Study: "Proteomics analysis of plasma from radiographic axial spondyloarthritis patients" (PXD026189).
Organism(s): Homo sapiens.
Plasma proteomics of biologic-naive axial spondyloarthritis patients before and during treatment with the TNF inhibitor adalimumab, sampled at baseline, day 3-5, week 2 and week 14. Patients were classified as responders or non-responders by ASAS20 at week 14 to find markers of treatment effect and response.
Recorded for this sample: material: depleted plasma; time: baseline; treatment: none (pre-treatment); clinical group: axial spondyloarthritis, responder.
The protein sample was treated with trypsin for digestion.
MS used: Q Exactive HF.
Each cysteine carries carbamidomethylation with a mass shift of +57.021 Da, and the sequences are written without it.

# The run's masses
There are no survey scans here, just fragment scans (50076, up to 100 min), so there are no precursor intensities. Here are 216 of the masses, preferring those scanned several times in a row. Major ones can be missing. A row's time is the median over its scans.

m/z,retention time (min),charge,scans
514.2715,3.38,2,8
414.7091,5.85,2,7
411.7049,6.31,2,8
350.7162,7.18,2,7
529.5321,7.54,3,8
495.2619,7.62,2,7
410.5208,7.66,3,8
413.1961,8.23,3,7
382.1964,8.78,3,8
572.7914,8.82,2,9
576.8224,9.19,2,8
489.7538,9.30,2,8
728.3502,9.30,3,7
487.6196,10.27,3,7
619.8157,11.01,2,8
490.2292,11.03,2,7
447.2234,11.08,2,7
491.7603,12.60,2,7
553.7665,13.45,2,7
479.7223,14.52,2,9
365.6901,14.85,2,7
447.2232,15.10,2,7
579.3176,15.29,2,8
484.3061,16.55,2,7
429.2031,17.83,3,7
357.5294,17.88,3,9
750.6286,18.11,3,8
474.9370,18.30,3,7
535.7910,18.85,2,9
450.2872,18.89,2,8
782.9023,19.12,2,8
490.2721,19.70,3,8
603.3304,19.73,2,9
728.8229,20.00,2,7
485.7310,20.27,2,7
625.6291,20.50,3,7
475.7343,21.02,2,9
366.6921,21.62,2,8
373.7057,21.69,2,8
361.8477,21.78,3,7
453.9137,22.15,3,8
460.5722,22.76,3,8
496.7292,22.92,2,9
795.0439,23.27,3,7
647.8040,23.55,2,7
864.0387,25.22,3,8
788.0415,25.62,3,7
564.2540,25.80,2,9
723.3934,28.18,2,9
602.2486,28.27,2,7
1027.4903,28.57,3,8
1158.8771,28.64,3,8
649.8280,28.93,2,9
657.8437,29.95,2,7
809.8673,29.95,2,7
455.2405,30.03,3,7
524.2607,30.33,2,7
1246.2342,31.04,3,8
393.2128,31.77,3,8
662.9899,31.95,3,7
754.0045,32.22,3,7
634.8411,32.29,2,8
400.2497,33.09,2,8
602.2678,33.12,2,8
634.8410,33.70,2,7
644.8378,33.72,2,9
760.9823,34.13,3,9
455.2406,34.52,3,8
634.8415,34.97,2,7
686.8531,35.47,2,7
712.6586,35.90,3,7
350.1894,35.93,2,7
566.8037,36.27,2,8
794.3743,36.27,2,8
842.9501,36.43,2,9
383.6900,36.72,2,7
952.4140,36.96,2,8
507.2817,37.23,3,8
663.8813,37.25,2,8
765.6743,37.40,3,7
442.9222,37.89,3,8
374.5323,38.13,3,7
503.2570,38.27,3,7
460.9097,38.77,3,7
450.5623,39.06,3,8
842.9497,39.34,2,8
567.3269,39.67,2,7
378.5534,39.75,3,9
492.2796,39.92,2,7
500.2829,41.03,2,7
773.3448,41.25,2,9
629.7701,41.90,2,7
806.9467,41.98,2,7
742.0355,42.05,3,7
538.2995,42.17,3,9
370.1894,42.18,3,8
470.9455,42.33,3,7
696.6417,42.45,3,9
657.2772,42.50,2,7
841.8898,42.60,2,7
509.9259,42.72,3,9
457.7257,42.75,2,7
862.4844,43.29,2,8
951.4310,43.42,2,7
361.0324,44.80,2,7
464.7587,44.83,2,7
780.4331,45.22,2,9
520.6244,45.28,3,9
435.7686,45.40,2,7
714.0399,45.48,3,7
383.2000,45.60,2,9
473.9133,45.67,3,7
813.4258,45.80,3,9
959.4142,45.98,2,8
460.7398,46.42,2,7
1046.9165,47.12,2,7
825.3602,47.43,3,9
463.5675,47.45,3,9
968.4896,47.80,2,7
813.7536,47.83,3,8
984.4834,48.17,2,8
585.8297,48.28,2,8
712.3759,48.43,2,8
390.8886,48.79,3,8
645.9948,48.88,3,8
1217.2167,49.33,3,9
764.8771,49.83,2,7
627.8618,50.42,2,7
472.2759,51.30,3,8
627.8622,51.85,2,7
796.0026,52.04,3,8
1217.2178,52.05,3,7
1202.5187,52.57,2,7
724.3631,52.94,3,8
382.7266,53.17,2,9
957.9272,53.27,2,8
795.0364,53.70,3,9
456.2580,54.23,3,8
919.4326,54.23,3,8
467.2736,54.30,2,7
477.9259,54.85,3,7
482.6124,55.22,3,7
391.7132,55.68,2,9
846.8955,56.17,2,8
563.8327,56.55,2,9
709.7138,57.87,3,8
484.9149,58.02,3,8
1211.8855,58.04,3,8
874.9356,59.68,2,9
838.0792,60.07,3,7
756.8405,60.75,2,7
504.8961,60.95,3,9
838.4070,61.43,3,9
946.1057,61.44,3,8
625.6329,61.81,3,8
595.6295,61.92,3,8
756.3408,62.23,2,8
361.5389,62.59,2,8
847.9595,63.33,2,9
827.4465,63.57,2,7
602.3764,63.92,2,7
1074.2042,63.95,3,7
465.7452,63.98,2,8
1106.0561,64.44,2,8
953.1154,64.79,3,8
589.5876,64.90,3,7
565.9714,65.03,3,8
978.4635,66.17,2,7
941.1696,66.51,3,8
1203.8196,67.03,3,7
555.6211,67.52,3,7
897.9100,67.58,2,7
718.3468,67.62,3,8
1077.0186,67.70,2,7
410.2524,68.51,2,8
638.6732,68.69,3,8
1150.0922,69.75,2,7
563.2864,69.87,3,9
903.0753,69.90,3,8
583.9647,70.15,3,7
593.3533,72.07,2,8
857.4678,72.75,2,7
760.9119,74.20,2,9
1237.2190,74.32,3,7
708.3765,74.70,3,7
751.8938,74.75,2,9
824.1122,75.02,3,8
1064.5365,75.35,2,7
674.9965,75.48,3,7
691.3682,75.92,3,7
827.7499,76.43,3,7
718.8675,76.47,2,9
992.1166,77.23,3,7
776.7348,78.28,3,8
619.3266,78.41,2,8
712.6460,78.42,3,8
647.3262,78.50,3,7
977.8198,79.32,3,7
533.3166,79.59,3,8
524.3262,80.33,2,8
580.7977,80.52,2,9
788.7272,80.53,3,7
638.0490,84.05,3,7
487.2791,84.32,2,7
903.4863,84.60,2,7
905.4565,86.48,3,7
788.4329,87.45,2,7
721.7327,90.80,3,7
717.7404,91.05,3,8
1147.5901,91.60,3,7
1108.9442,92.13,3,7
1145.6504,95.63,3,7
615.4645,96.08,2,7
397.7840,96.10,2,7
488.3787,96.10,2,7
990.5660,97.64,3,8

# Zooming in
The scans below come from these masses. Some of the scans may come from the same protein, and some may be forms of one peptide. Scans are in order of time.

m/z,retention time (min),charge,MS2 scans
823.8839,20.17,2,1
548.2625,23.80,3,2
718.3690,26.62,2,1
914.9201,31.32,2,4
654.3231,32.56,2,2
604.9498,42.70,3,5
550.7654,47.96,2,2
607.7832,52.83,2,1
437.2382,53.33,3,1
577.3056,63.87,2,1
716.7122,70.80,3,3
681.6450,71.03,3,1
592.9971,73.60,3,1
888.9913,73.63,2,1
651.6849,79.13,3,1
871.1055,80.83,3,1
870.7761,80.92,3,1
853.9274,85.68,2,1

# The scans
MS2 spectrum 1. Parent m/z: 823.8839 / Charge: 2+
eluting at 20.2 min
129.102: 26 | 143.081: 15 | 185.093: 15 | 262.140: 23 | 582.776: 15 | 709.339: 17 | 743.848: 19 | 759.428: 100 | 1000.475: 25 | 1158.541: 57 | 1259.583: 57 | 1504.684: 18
Peak annotations:
mz,ion
1259.583,y10
1158.541,y9
129.102,y1-H2O
1000.475,y7
262.140,y2
743.848,y13-H2O++
1504.684,y13
709.339,y5
143.081,b2
Peptide candidates:
* AASGTTGTYQEW(+3.99)KDK 35%
* anything else 65%
From: Apolipoprotein B-100 (APOB, P04114), if the peptide is right

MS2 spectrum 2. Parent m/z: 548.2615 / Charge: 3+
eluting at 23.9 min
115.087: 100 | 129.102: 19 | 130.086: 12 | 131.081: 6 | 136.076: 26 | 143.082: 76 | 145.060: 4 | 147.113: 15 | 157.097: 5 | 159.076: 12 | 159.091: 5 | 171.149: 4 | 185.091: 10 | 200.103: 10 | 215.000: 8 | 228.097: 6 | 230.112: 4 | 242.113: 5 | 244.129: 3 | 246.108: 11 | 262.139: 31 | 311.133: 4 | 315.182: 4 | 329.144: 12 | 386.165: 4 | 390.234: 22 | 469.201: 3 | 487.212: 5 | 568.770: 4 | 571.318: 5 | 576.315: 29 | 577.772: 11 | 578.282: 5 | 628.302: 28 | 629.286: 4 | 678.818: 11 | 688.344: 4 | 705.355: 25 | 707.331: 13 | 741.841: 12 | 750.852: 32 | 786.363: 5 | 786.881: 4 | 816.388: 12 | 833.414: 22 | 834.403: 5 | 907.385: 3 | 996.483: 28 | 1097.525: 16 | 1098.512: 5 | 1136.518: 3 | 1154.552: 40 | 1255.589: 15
Peak annotations:
mz,ion
115.087,a2
143.082,b2
1154.552,y9
750.852,y13++
262.139,y2
576.315,y4
996.483,y7
628.302,y10++
136.076,imm(Y)
705.355,y5
390.234,y3
833.414,y6
129.102,y1-H2O
1097.525,y8
1255.589,y10
147.113,y1
707.331,y12++
816.388,y6-NH3
159.076,int. AS
741.841,y13-H2O++
130.086,y1-NH3
678.818,y11++
246.108,int. SGT
577.772,y9++
131.081,int. AS-CO
228.097,int. SGT-H2O
786.363,y14++
159.091,imm(W)
230.112,b3
145.060,int. SG
629.286,b8-H2O
568.770,y9-H2O++
315.182,int. WK
1136.518,y9-H2O
244.129,y2-H2O
Peptide candidates:
* AASGTTGTYQEWKDK 99%
From: Apolipoprotein B-100 (APOB, P04114)

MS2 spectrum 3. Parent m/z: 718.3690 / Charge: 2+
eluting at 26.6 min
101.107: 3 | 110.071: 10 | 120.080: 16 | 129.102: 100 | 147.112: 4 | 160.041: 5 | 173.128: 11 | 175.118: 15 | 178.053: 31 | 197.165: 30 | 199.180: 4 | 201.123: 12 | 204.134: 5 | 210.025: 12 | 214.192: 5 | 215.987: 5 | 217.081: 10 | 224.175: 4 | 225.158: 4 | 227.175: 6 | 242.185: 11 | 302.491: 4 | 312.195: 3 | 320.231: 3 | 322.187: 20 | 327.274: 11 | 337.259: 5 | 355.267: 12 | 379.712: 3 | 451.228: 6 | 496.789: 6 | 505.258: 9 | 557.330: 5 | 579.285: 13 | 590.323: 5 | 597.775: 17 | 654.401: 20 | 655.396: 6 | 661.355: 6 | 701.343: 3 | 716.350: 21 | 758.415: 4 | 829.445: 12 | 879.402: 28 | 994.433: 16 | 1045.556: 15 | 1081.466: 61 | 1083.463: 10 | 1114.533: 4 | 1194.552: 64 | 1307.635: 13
Peak annotations:
mz,ion
1194.552,y9
1081.466,y8
879.402,y6
716.350,y5
322.187,y2
597.775,y9++
120.080,imm(F)
994.433,y7
175.118,y1
1307.635,y10
579.285,y4
201.123,int. IS
355.267,b3
242.185,b2
327.274,a3
173.128,int. IS-CO
110.071,imm(H)
227.175,int. II
451.228,y3
337.259,b3-H2O
214.192,a2
557.330,b5
199.180,int. II-CO
1114.533,b9
225.158,b2-NH3
224.175,b2-H2O
101.107,a1
Peptide candidates:
* KIISDYHQQ(+0.98)FR 95%
From: Apolipoprotein B-100 (APOB, P04114)

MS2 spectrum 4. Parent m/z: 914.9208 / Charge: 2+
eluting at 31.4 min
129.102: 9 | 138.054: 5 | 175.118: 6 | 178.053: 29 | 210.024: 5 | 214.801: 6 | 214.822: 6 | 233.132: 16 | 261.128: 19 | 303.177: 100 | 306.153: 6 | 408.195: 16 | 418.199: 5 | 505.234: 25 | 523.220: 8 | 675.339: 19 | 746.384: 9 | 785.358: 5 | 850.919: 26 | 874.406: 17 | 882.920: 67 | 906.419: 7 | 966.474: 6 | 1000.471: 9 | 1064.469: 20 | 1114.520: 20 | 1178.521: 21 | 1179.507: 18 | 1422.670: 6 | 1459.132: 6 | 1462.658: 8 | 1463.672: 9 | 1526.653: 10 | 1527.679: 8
Peak annotations:
mz,ion
303.177,y2
882.920,precursor-CH4SO++
505.234,y4
1178.521,y11
1114.520,y11-CH4SO
1064.469,y10
675.339,y6
261.128,b2
233.132,a2
408.195,b3
1526.653,b14
746.384,y7
1463.672,b14-CH4SO M+1
1000.471,y10-CH4SO
523.220,b4
1462.658,b14-CH4SO
175.118,y1
418.199,y3
Peptide candidates:
* M(+15.99)LFDKNGNM(+15.99)AGISDQR 99%
From: Heparin cofactor 2 (SERPIND1, P05546)

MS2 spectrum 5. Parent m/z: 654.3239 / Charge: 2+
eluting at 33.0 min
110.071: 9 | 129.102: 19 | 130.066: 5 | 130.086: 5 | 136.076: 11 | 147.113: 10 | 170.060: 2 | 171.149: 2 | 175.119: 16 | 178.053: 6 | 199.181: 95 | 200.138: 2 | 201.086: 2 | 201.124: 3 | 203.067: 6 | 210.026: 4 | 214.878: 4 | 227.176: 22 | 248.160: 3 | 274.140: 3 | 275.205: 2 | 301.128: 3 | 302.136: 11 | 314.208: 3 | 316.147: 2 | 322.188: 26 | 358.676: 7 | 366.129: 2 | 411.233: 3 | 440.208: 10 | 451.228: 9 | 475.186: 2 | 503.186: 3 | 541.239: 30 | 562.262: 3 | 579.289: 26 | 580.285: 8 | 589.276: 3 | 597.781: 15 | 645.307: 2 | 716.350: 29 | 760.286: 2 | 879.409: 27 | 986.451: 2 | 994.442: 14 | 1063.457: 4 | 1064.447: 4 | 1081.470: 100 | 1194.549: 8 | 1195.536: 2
Compared with scan 3, the neutral mass is about 128.09 Da lighter. The peaks in common include scan 3's y3, y4, y5, y6, y7, y8, y9 and y9++. Shifted by that mass: scan 3's b3 to 227.176 (b2 here), b9 to 986.451 (b8 here).
Peak annotations:
mz,ion
1081.470,y8
199.181,a2
541.239,y8++
716.350,y5
879.409,y6
579.289,y4
322.188,y2
227.176,b2
175.119,y1
597.781,y9++
994.442,y7
136.076,imm(Y)
440.208,y6++
451.228,y3
110.071,imm(H)
1194.549,y9
358.676,y5++
203.067,int. SD
1064.447,y8-NH3
1063.457,y8-H2O
301.128,int. YH
503.186,int. SDYH
201.124,int. IS
314.208,b3
589.276,y9-NH3++
562.262,y4-NH3
645.307,precursor-H2O++
366.129,int. SDY
986.451,b8
Peptide candidates:
* IISDYHQQ(+0.98)FR 98%
From: Apolipoprotein B-100 (APOB, P04114)

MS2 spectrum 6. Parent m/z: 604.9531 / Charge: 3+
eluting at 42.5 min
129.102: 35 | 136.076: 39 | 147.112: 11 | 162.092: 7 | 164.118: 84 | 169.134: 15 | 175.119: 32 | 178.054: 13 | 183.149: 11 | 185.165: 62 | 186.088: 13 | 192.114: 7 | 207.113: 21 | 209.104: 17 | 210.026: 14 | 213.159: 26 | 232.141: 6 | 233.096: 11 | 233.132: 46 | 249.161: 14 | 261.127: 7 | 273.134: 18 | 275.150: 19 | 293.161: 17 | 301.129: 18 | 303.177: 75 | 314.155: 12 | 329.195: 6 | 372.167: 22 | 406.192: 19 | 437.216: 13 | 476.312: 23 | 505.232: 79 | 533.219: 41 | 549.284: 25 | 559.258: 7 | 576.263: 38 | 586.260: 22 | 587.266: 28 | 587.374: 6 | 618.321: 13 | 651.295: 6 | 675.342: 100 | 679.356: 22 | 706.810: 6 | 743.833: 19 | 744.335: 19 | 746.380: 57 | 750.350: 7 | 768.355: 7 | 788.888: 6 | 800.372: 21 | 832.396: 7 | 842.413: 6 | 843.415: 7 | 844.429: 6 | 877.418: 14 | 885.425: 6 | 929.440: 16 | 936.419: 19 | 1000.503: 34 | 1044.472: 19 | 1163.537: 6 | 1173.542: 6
Relative to scan 4, the neutral mass is about 15.99 Da lighter. Shared peaks include scan 4's b2, y1, y2, y4, y6 and y7.
Peak annotations:
mz,ion
675.342,y6
505.232,y4
303.177,y2
746.380,y7
233.132,a2
175.119,y1
936.419,b8
877.418,y8
618.321,y5
261.127,b2
768.355,y14-NH3++
Peptide candidates:
* M(+15.99)LFDKNGNMAGISDQR 99%
From: Heparin cofactor 2 (SERPIND1, P05546)
Looks chimeric with: IVLGQEQDSYGGKFDR [z=3] - b2 213.159, y3 437.216, y6 679.356, y7 842.413, y9 1044.472

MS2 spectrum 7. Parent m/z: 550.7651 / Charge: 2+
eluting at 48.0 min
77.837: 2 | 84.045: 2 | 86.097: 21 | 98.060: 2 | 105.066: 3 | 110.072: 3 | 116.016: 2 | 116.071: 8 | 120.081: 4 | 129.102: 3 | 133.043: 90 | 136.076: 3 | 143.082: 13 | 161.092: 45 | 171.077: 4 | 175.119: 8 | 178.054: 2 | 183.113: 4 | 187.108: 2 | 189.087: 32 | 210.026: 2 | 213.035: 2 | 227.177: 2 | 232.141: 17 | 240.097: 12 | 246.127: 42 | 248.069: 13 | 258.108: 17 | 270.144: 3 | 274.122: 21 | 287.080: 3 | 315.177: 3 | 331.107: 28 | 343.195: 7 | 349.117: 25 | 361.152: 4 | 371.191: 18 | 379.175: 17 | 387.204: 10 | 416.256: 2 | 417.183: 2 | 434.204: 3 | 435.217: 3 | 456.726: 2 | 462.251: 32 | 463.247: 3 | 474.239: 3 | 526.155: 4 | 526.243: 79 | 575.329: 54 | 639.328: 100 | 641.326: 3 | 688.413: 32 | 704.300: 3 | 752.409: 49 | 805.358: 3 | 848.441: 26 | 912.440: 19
Peak annotations:
mz,ion
639.328,y5
133.043,imm(C(cam))
526.243,y4
575.329,y5-CH4SO
752.409,y6
161.092,a2
246.127,int. CL-CO
688.413,y6-CH4SO
189.087,b2
331.107,b3-H2O
848.441,y7-CH4SO
349.117,b3
274.122,int. CL
86.097,imm(L/I)
912.440,y7
379.175,y3
232.141,y2
248.069,int. SC
387.204,int. CLL
175.119,y1
120.081,imm(F)
361.152,int. SCL
171.077,b2-H2O
315.177,y3-CH4SO
474.239,int. SCLL
456.726,y7++
Peptide candidates:
* TSCLLFM(+15.99)GR 99%
From: Heparin cofactor 2 (SERPIND1, P05546)

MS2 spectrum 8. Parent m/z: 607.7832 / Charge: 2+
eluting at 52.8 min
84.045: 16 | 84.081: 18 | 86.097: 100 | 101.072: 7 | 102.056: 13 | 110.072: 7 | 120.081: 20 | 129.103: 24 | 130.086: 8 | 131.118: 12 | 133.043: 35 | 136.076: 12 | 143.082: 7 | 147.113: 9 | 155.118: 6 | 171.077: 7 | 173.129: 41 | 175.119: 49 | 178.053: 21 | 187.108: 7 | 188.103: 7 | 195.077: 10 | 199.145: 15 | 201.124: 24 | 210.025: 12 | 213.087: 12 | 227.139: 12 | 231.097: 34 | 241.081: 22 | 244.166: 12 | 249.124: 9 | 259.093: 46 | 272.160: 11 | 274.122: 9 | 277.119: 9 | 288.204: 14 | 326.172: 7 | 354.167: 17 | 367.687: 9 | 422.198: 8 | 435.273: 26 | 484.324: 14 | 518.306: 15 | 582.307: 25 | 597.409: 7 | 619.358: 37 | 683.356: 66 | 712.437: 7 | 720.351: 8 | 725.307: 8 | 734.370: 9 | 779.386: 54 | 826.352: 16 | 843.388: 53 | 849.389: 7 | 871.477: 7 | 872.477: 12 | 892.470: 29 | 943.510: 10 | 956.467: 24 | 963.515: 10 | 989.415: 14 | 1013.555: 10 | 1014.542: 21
Peak annotations:
mz,ion
86.097,imm(L/I)
683.356,y5
779.386,y6-CH4SO
843.388,y6
175.119,y1
259.093,b2
619.358,y5-CH4SO
133.043,imm(C(cam))
231.097,a2
892.470,y7-CH4SO
435.273,y3
582.307,y4
956.467,y7
241.081,b2-H2O
120.081,imm(F)
354.167,b3-H2O
826.352,y6-NH3
84.045,imm(E-H2O)
518.306,y4-CH4SO
288.204,y2
102.056,a1
274.122,int. LC
422.198,y6++
Peptide candidates:
* EELCTM(+15.99)FIR 99%
From: Apolipoprotein B-100 (APOB, P04114)

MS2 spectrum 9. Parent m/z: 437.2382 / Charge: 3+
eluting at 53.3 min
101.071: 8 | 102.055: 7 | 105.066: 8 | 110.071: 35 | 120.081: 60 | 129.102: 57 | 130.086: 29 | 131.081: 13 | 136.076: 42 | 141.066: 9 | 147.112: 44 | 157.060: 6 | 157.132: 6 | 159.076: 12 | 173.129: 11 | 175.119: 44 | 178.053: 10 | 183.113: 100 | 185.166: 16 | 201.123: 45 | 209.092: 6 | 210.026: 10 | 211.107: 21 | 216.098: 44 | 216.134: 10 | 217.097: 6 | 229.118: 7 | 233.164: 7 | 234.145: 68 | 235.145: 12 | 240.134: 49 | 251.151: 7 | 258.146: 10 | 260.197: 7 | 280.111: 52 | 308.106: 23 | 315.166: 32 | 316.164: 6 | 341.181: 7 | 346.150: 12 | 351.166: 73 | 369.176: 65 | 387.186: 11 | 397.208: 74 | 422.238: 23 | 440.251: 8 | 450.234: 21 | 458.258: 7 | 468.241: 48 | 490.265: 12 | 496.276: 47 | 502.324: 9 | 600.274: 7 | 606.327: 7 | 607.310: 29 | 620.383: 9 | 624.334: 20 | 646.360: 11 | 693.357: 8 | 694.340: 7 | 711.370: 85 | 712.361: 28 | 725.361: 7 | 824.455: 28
Peak annotations:
mz,ion
711.370,y6
397.208,y3
234.145,y2
369.176,b4-H2O
129.102,y1-H2O
468.241,b5-H2O
496.276,y4
201.123,a2
147.112,y1
216.098,int. SQ
136.076,imm(Y)
315.166,int. SQV
130.086,y1-NH3
607.310,y5-NH3
824.455,y7
211.107,b2-H2O
624.334,y5
131.081,int. GT-CO
159.076,int. GT
387.186,b4
216.134,y2-H2O
258.146,a3
141.066,int. GT-H2O
101.071,imm(Q)
693.357,y6-H2O
694.340,y6-NH3
606.327,y5-H2O
102.055,a1
229.118,b2
Peptide candidates:
* EVGTVLSQVYSK 99%
From: Apolipoprotein B-100 (APOB, P04114)

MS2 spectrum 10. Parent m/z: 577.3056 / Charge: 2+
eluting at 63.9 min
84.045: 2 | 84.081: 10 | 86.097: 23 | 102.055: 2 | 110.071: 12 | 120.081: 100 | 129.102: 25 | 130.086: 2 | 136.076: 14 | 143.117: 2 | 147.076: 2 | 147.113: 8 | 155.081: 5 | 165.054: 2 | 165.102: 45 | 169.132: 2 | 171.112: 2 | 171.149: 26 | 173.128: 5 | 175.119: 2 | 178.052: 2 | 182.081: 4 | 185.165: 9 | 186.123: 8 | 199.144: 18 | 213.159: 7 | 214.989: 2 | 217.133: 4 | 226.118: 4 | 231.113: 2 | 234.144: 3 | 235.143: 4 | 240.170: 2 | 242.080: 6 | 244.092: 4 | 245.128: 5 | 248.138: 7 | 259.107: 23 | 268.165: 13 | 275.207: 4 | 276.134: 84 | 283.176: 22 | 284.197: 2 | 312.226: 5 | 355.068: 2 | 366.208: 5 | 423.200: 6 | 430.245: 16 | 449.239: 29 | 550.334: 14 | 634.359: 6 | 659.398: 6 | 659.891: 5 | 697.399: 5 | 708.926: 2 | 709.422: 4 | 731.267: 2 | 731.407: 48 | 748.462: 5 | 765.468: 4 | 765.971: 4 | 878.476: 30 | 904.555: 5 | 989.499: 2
Peak annotations:
mz,ion
120.081,imm(F)
276.134,b2
731.407,y7
878.476,y8
449.239,y4
86.097,imm(L/I)
259.107,b2-NH3
283.176,int. PGK
430.245,int. FPGK
136.076,imm(Y)
550.334,int. PGKPGI
268.165,int. PGI
84.081,imm(K-NH3)
186.123,int. GK
248.138,a2
634.359,y6
423.200,b3
155.081,int. PG
366.208,y7++
245.128,int. FP
182.081,y1
217.133,int. FP-CO
989.499,y9-NH3
84.045,imm(Q-NH3)
171.112,int. GI
143.117,int. GI-CO
Peptide candidates:
* FQFPGKPGIY 99%
From: Apolipoprotein B-100 (APOB, P04114)

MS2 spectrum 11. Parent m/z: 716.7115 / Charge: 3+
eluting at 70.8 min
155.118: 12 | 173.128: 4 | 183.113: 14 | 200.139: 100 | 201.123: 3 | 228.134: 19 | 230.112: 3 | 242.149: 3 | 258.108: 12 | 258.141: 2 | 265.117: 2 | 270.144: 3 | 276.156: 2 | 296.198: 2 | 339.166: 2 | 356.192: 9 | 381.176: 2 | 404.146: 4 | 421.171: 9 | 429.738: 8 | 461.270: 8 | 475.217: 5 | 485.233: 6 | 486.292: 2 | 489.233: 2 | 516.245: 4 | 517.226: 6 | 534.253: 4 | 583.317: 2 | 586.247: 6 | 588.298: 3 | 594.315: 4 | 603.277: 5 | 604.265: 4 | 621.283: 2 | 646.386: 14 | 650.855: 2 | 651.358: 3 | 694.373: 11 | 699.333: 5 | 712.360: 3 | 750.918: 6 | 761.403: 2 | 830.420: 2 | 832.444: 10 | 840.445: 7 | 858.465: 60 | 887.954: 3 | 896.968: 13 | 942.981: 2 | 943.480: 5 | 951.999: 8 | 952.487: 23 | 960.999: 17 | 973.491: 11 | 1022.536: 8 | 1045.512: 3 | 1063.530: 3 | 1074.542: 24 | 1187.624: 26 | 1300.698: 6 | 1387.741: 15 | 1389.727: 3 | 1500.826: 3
Peak annotations:
mz,ion
200.139,a2
858.465,y8
1187.624,y11
1074.542,y10
952.487,y17-NH3++
228.134,b2
960.999,y17++
1387.741,y13
646.386,y6
183.113,int. LS-H2O
896.968,y16++
258.108,int. QE
973.491,y9
694.373,y13++
832.444,y15++
356.192,b3
421.171,int. QEY
461.270,y4
429.738,y8++
951.999,y17-H2O++
840.445,y8-H2O
1300.698,y12
750.918,y14++
485.233,b4
943.480,b8-H2O
534.253,int. IQEY
594.315,y11++
173.128,int. LS-CO
201.123,int. LS
887.954,y16-H2O++
1500.826,y14
242.149,int. IQ
230.112,int. QE-CO
258.141,y2-H2O
583.317,int. PDGKGK
650.855,y12++
276.156,y2
339.166,b3-NH3
761.403,y7
Peptide candidates:
* NIQEYLSILTDPDGKGKEK 99%
From: Apolipoprotein B-100 (APOB, P04114)

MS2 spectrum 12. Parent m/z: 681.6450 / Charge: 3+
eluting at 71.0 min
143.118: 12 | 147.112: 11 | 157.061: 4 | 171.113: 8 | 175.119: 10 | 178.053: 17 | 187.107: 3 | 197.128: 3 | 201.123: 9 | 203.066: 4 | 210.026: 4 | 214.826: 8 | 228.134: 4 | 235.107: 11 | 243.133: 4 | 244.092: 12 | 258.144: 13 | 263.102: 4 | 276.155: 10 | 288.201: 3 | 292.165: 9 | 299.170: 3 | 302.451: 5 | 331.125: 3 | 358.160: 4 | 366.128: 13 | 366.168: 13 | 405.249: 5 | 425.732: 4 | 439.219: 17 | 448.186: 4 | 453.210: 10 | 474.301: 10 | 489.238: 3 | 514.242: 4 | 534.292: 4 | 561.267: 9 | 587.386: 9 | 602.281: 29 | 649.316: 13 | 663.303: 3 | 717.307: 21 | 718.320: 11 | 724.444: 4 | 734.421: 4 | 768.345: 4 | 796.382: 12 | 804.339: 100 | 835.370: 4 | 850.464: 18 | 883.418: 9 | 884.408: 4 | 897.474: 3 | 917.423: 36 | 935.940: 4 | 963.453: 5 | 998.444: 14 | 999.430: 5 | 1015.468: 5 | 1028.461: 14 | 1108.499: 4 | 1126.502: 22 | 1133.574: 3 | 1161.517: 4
Peak annotations:
mz,ion
804.339,y6
917.423,y7
602.281,y4
1126.502,b9
717.307,y5
439.219,y3
1028.461,y8-NH3
998.444,b8
258.144,y2-H2O
366.128,int. SDY
649.316,b5
796.382,b6
244.092,int. DQ
235.107,int. FS
147.112,y1
276.155,y2
292.165,b2
201.123,int. LS
883.418,b7
405.249,b3
358.160,int. LQ(+0.98)D
514.242,y8-H2O++
534.292,b4
1108.499,b9-H2O
203.066,int. SD
263.102,int. DF
243.133,int. LQ(+0.98)
331.125,int. SDQ
Peptide candidates:
* YKLQ(+0.98)DFSDQLSDYYEK 99%
From: Apolipoprotein B-100 (APOB, P04114)

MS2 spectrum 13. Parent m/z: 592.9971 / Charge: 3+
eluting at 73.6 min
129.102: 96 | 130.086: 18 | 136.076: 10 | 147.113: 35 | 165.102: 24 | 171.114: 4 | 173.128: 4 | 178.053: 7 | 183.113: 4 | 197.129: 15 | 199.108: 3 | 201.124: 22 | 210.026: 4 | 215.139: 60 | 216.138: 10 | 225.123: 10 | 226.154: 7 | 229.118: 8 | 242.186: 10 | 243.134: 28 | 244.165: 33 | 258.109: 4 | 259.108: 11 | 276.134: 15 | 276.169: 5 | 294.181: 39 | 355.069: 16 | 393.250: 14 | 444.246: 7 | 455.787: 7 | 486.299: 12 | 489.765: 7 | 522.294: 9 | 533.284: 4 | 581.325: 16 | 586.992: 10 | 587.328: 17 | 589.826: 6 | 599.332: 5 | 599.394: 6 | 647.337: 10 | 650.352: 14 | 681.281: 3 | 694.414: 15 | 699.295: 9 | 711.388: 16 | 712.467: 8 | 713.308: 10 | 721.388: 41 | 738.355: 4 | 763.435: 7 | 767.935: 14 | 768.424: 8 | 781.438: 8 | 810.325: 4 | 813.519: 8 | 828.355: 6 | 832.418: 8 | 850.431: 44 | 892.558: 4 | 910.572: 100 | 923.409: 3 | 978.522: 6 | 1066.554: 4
Peak annotations:
mz,ion
129.102,y1-H2O
215.139,a2
850.431,y7
721.388,y6
294.181,y2
147.113,y1
243.134,b2
201.124,int. LS
130.086,y1-NH3
587.328,precursor-NH3+++
711.388,y12++
581.325,b5-H2O
197.129,y3++
694.414,b6-H2O
650.352,y5
767.935,y13++
393.250,y3
586.992,precursor-H2O+++
225.123,b2-H2O
647.337,y11++
242.186,int. LK
522.294,y4
229.118,int. DL
781.438,b7-H2O
832.418,y7-H2O
444.246,int. KDLS
489.765,y8++
978.522,y8
589.826,y10++
276.169,y2-H2O
183.113,int. LS-H2O
258.109,int. QE
173.128,int. LS-CO
533.284,y9++
Peptide candidates:
* ELLKDLSKEAQEVFK 99%
From: Apolipoprotein B-100 (APOB, P04114)

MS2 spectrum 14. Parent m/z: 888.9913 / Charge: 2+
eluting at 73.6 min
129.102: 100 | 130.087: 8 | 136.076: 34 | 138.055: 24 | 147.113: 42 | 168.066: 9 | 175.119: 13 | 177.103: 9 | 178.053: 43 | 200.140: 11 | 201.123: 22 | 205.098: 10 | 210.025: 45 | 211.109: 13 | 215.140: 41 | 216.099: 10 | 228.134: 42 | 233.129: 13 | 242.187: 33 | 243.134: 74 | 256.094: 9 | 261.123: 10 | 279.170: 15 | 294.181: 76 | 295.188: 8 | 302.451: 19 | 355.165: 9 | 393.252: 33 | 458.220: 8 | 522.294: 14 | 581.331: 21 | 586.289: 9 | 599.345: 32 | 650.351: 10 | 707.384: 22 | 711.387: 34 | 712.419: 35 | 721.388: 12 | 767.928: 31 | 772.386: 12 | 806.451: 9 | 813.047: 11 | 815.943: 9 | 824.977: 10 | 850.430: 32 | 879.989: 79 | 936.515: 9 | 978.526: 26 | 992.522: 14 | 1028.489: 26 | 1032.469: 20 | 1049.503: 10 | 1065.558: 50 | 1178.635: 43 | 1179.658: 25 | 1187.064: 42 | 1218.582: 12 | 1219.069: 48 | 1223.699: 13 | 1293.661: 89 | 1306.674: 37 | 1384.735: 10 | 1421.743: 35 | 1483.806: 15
Same neutral mass as scan 13, in a different charge state and at about the same time. Shared peaks include scan 13's y3, y4, y5, y6, y7, y8, y12++ and y13++.
Peak annotations:
mz,ion
129.102,y1-H2O
1293.661,y11
879.989,precursor-H2O++
294.181,y2
243.134,b2
1065.558,y9
1178.635,y10
147.113,y1
215.140,a2
712.419,b6
711.387,y12++
393.252,y3
242.187,int. LK
599.345,b5
850.430,y7
767.928,y13++
978.526,y8
201.123,int. LS
581.331,b5-H2O
1483.806,b13
522.294,y4
721.388,y6
650.351,y5
1384.735,b12
815.943,b14++
130.087,y1-NH3
Peptide candidates:
* ELLKDLSKEAQEVFK 99%
From: Apolipoprotein B-100 (APOB, P04114)

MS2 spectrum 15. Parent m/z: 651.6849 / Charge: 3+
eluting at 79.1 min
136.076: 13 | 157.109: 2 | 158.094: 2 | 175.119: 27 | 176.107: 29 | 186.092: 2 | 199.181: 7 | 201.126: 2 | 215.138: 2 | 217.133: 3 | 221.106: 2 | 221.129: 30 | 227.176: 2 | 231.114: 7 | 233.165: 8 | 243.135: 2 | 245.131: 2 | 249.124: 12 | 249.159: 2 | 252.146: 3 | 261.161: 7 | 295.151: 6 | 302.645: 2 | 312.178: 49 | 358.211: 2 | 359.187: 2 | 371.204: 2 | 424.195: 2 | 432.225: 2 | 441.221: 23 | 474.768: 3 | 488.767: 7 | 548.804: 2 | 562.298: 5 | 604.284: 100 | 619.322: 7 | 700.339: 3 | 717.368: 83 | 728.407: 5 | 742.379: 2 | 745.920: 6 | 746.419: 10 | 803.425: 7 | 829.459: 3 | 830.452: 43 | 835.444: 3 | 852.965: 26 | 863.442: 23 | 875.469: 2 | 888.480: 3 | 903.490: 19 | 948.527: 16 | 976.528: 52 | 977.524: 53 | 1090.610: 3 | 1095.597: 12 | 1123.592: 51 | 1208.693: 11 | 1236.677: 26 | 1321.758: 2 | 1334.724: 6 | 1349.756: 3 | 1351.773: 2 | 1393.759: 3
Peak annotations:
mz,ion
604.284,y4
717.368,y5
977.524,y7
976.528,b8
1123.592,b9
312.178,y2
830.452,y6
221.129,a2
175.119,y1
1236.677,b10
852.965,y13++
441.221,y3
863.442,b7
903.490,y14++
948.527,a8
136.076,imm(Y)
1095.597,a9
249.124,b2
746.419,y11++ M+1
233.165,int. FL-CO
261.161,int. FL
803.425,y12++
199.181,int. LI-CO
231.114,b2-H2O
619.322,b5
488.767,b8++
745.920,y11++
1334.724,y10
295.151,y2-NH3
562.298,b9++
835.444,a7
1349.756,b11
700.339,y5-NH3
1090.610,y8
302.645,y4++
158.094,y1-NH3
157.109,y1-H2O
359.187,y5++
432.225,b7++
371.204,int. VDR
227.176,int. LI
424.195,y3-NH3
201.126,int. TV
358.211,int. PFL
Peptide candidates:
* FTVDRPFLFLIYEHR 99%
From: Heparin cofactor 2 (SERPIND1, P05546)

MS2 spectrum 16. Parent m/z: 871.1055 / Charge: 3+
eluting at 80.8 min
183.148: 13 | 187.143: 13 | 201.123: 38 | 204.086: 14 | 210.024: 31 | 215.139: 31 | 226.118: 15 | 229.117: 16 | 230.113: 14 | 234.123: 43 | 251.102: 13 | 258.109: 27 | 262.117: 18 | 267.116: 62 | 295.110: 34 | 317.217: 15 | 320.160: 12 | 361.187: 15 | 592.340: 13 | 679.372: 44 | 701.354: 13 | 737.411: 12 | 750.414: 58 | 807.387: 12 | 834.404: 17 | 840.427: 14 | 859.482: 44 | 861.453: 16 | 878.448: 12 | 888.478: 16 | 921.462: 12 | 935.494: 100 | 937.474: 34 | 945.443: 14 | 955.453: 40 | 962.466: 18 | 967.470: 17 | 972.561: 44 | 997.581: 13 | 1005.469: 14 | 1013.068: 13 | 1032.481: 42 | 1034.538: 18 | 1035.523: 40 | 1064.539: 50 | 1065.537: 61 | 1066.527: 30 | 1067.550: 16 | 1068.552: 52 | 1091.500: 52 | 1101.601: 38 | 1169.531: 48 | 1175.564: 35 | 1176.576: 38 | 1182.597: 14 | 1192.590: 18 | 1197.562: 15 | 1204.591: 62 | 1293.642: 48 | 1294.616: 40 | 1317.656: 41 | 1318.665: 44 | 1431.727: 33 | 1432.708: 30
Peak annotations:
mz,ion
935.494,y9
1204.591,b10
1065.537,y10 M+1
750.414,y7
1091.500,b9
1064.539,y10
1293.642,y12
679.372,y6
1318.665,b11 M+1
1317.656,b11
1176.576,y11-NH3 M+1
1175.564,y11-NH3
962.466,b8
1192.590,y11
834.404,b7
861.453,y8-NH3
317.217,y3
226.118,b2-H2O
945.443,b8-NH3
592.340,y5
701.354,b12-NH3++
Peptide candidates:
* DKAQ(+0.98)NLYQELLTQEGQASFQGLK as its M+1 isotope 90%
From: Apolipoprotein B-100 (APOB, P04114)

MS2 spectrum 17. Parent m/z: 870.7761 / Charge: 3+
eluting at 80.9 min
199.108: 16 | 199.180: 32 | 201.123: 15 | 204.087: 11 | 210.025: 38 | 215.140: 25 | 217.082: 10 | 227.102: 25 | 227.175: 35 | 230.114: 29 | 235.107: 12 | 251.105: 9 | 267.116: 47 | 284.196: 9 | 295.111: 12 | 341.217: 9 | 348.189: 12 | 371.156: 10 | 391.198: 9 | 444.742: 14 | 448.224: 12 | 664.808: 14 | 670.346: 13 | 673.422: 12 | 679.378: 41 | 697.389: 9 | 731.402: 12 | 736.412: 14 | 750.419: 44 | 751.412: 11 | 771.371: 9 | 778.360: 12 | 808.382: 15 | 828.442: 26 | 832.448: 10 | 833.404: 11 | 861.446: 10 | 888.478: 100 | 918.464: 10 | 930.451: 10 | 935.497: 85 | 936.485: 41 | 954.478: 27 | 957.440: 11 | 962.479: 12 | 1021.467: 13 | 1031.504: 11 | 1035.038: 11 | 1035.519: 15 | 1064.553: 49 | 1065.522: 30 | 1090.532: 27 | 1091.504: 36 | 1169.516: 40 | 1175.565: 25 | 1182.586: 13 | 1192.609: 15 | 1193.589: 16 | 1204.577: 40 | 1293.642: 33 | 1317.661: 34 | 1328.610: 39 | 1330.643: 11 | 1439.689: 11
Peak annotations:
mz,ion
935.497,y9
1064.553,y10
750.419,y7
679.378,y6
1204.577,b10
1091.504,b9
1317.661,b11
1293.642,y12
1175.565,y11-NH3
227.102,b2-NH3
1192.609,y11
670.346,b6
962.479,y17-NH3++
833.404,b7
751.412,y14-H2O++
861.446,y8-NH3
918.464,y9-NH3
391.198,int. NLY
Peptide candidates:
* DKAQNLYQ(+0.98)ELLTQEGQASFQGLK 85%
* anything else 15%
From: Apolipoprotein B-100 (APOB, P04114)

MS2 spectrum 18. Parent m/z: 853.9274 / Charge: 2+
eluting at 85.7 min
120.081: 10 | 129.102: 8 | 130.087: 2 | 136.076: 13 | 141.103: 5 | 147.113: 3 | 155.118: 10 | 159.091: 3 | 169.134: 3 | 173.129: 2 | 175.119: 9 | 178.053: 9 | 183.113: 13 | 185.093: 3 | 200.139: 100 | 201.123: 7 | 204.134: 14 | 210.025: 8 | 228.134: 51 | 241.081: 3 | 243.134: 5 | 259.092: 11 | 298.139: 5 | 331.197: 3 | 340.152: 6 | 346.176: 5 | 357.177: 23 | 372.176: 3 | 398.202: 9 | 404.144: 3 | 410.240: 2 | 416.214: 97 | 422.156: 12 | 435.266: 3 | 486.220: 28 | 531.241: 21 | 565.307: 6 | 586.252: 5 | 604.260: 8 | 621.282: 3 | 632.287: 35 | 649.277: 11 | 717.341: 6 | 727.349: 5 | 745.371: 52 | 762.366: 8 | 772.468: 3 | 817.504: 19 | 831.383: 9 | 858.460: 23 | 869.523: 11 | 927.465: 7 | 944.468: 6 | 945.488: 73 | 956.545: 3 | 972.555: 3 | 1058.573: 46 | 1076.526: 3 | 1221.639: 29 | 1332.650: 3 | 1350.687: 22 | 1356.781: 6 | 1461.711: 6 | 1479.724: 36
Peak annotations:
mz,ion
200.139,a2
416.214,y4
945.488,y9
745.371,y7
228.134,b2
1058.573,y10
1479.724,y13
632.287,y6
1221.639,y11
486.220,b4
357.177,b3
858.460,y8
1350.687,y12
531.241,y5
204.134,y2
183.113,int. LS-H2O
136.076,imm(Y)
422.156,int. Q(+0.98)EY
649.277,b5
259.092,int. Q(+0.98)E
831.383,b7-H2O
398.202,y4-H2O
129.102,y1-H2O
762.366,b6
201.123,int. LS
1461.711,y13-H2O
944.468,b8-H2O
340.152,b3-NH3
243.134,int. IQ(+0.98)
147.113,y1
404.144,int. Q(+0.98)EY-H2O
372.176,int. IQ(+0.98)E
241.081,int. Q(+0.98)E-H2O
173.129,int. LS-CO
130.087,y1-NH3
Peptide candidates:
* NIQ(+0.98)EYLSILTDPDGK 99%
From: Apolipoprotein B-100 (APOB, P04114)

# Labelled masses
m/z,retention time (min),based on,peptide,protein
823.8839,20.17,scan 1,AASGTTGTYQEW(+3.99)KDK (only a guess),"APOB, if the peptide is right"
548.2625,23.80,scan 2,AASGTTGTYQEWKDK,APOB
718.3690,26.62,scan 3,KIISDYHQQ(+0.98)FR,APOB
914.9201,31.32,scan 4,M(+15.99)LFDKNGNM(+15.99)AGISDQR,SERPIND1
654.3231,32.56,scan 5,IISDYHQQ(+0.98)FR,APOB
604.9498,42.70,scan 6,M(+15.99)LFDKNGNMAGISDQR,SERPIND1
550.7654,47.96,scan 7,TSCLLFM(+15.99)GR,SERPIND1
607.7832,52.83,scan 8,EELCTM(+15.99)FIR,APOB
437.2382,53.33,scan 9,EVGTVLSQVYSK,APOB
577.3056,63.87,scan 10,FQFPGKPGIY,APOB
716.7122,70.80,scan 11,NIQEYLSILTDPDGKGKEK,APOB
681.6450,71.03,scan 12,YKLQ(+0.98)DFSDQLSDYYEK,APOB
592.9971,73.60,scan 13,ELLKDLSKEAQEVFK,APOB
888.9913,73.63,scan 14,ELLKDLSKEAQEVFK,APOB
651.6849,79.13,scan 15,FTVDRPFLFLIYEHR,SERPIND1
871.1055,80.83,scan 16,DKAQ(+0.98)NLYQELLTQEGQASFQGLK as its M+1 isotope,APOB
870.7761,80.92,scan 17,DKAQNLYQ(+0.98)ELLTQEGQASFQGLK,APOB
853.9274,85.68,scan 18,NIQ(+0.98)EYLSILTDPDGK,APOB

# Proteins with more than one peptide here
- Scans 2, 3, 5, 8, 9, 10, 11, 12, 13, 14, 16, 17 and 18: 11 peptides of Apolipoprotein B-100 (APOB, P04114). These scans cover residues 4133-4168, 4202-4211, 4214-4234, 4271-4285, 4447-4465 and 4486-4512 of its 4563 residues. Scan 1 may belong here too.
- Scans 4, 6, 7 and 15: 3 peptides of Heparin cofactor 2 (SERPIND1, P05546). These scans cover residues 416-431 and 469-492 of its 499 residues.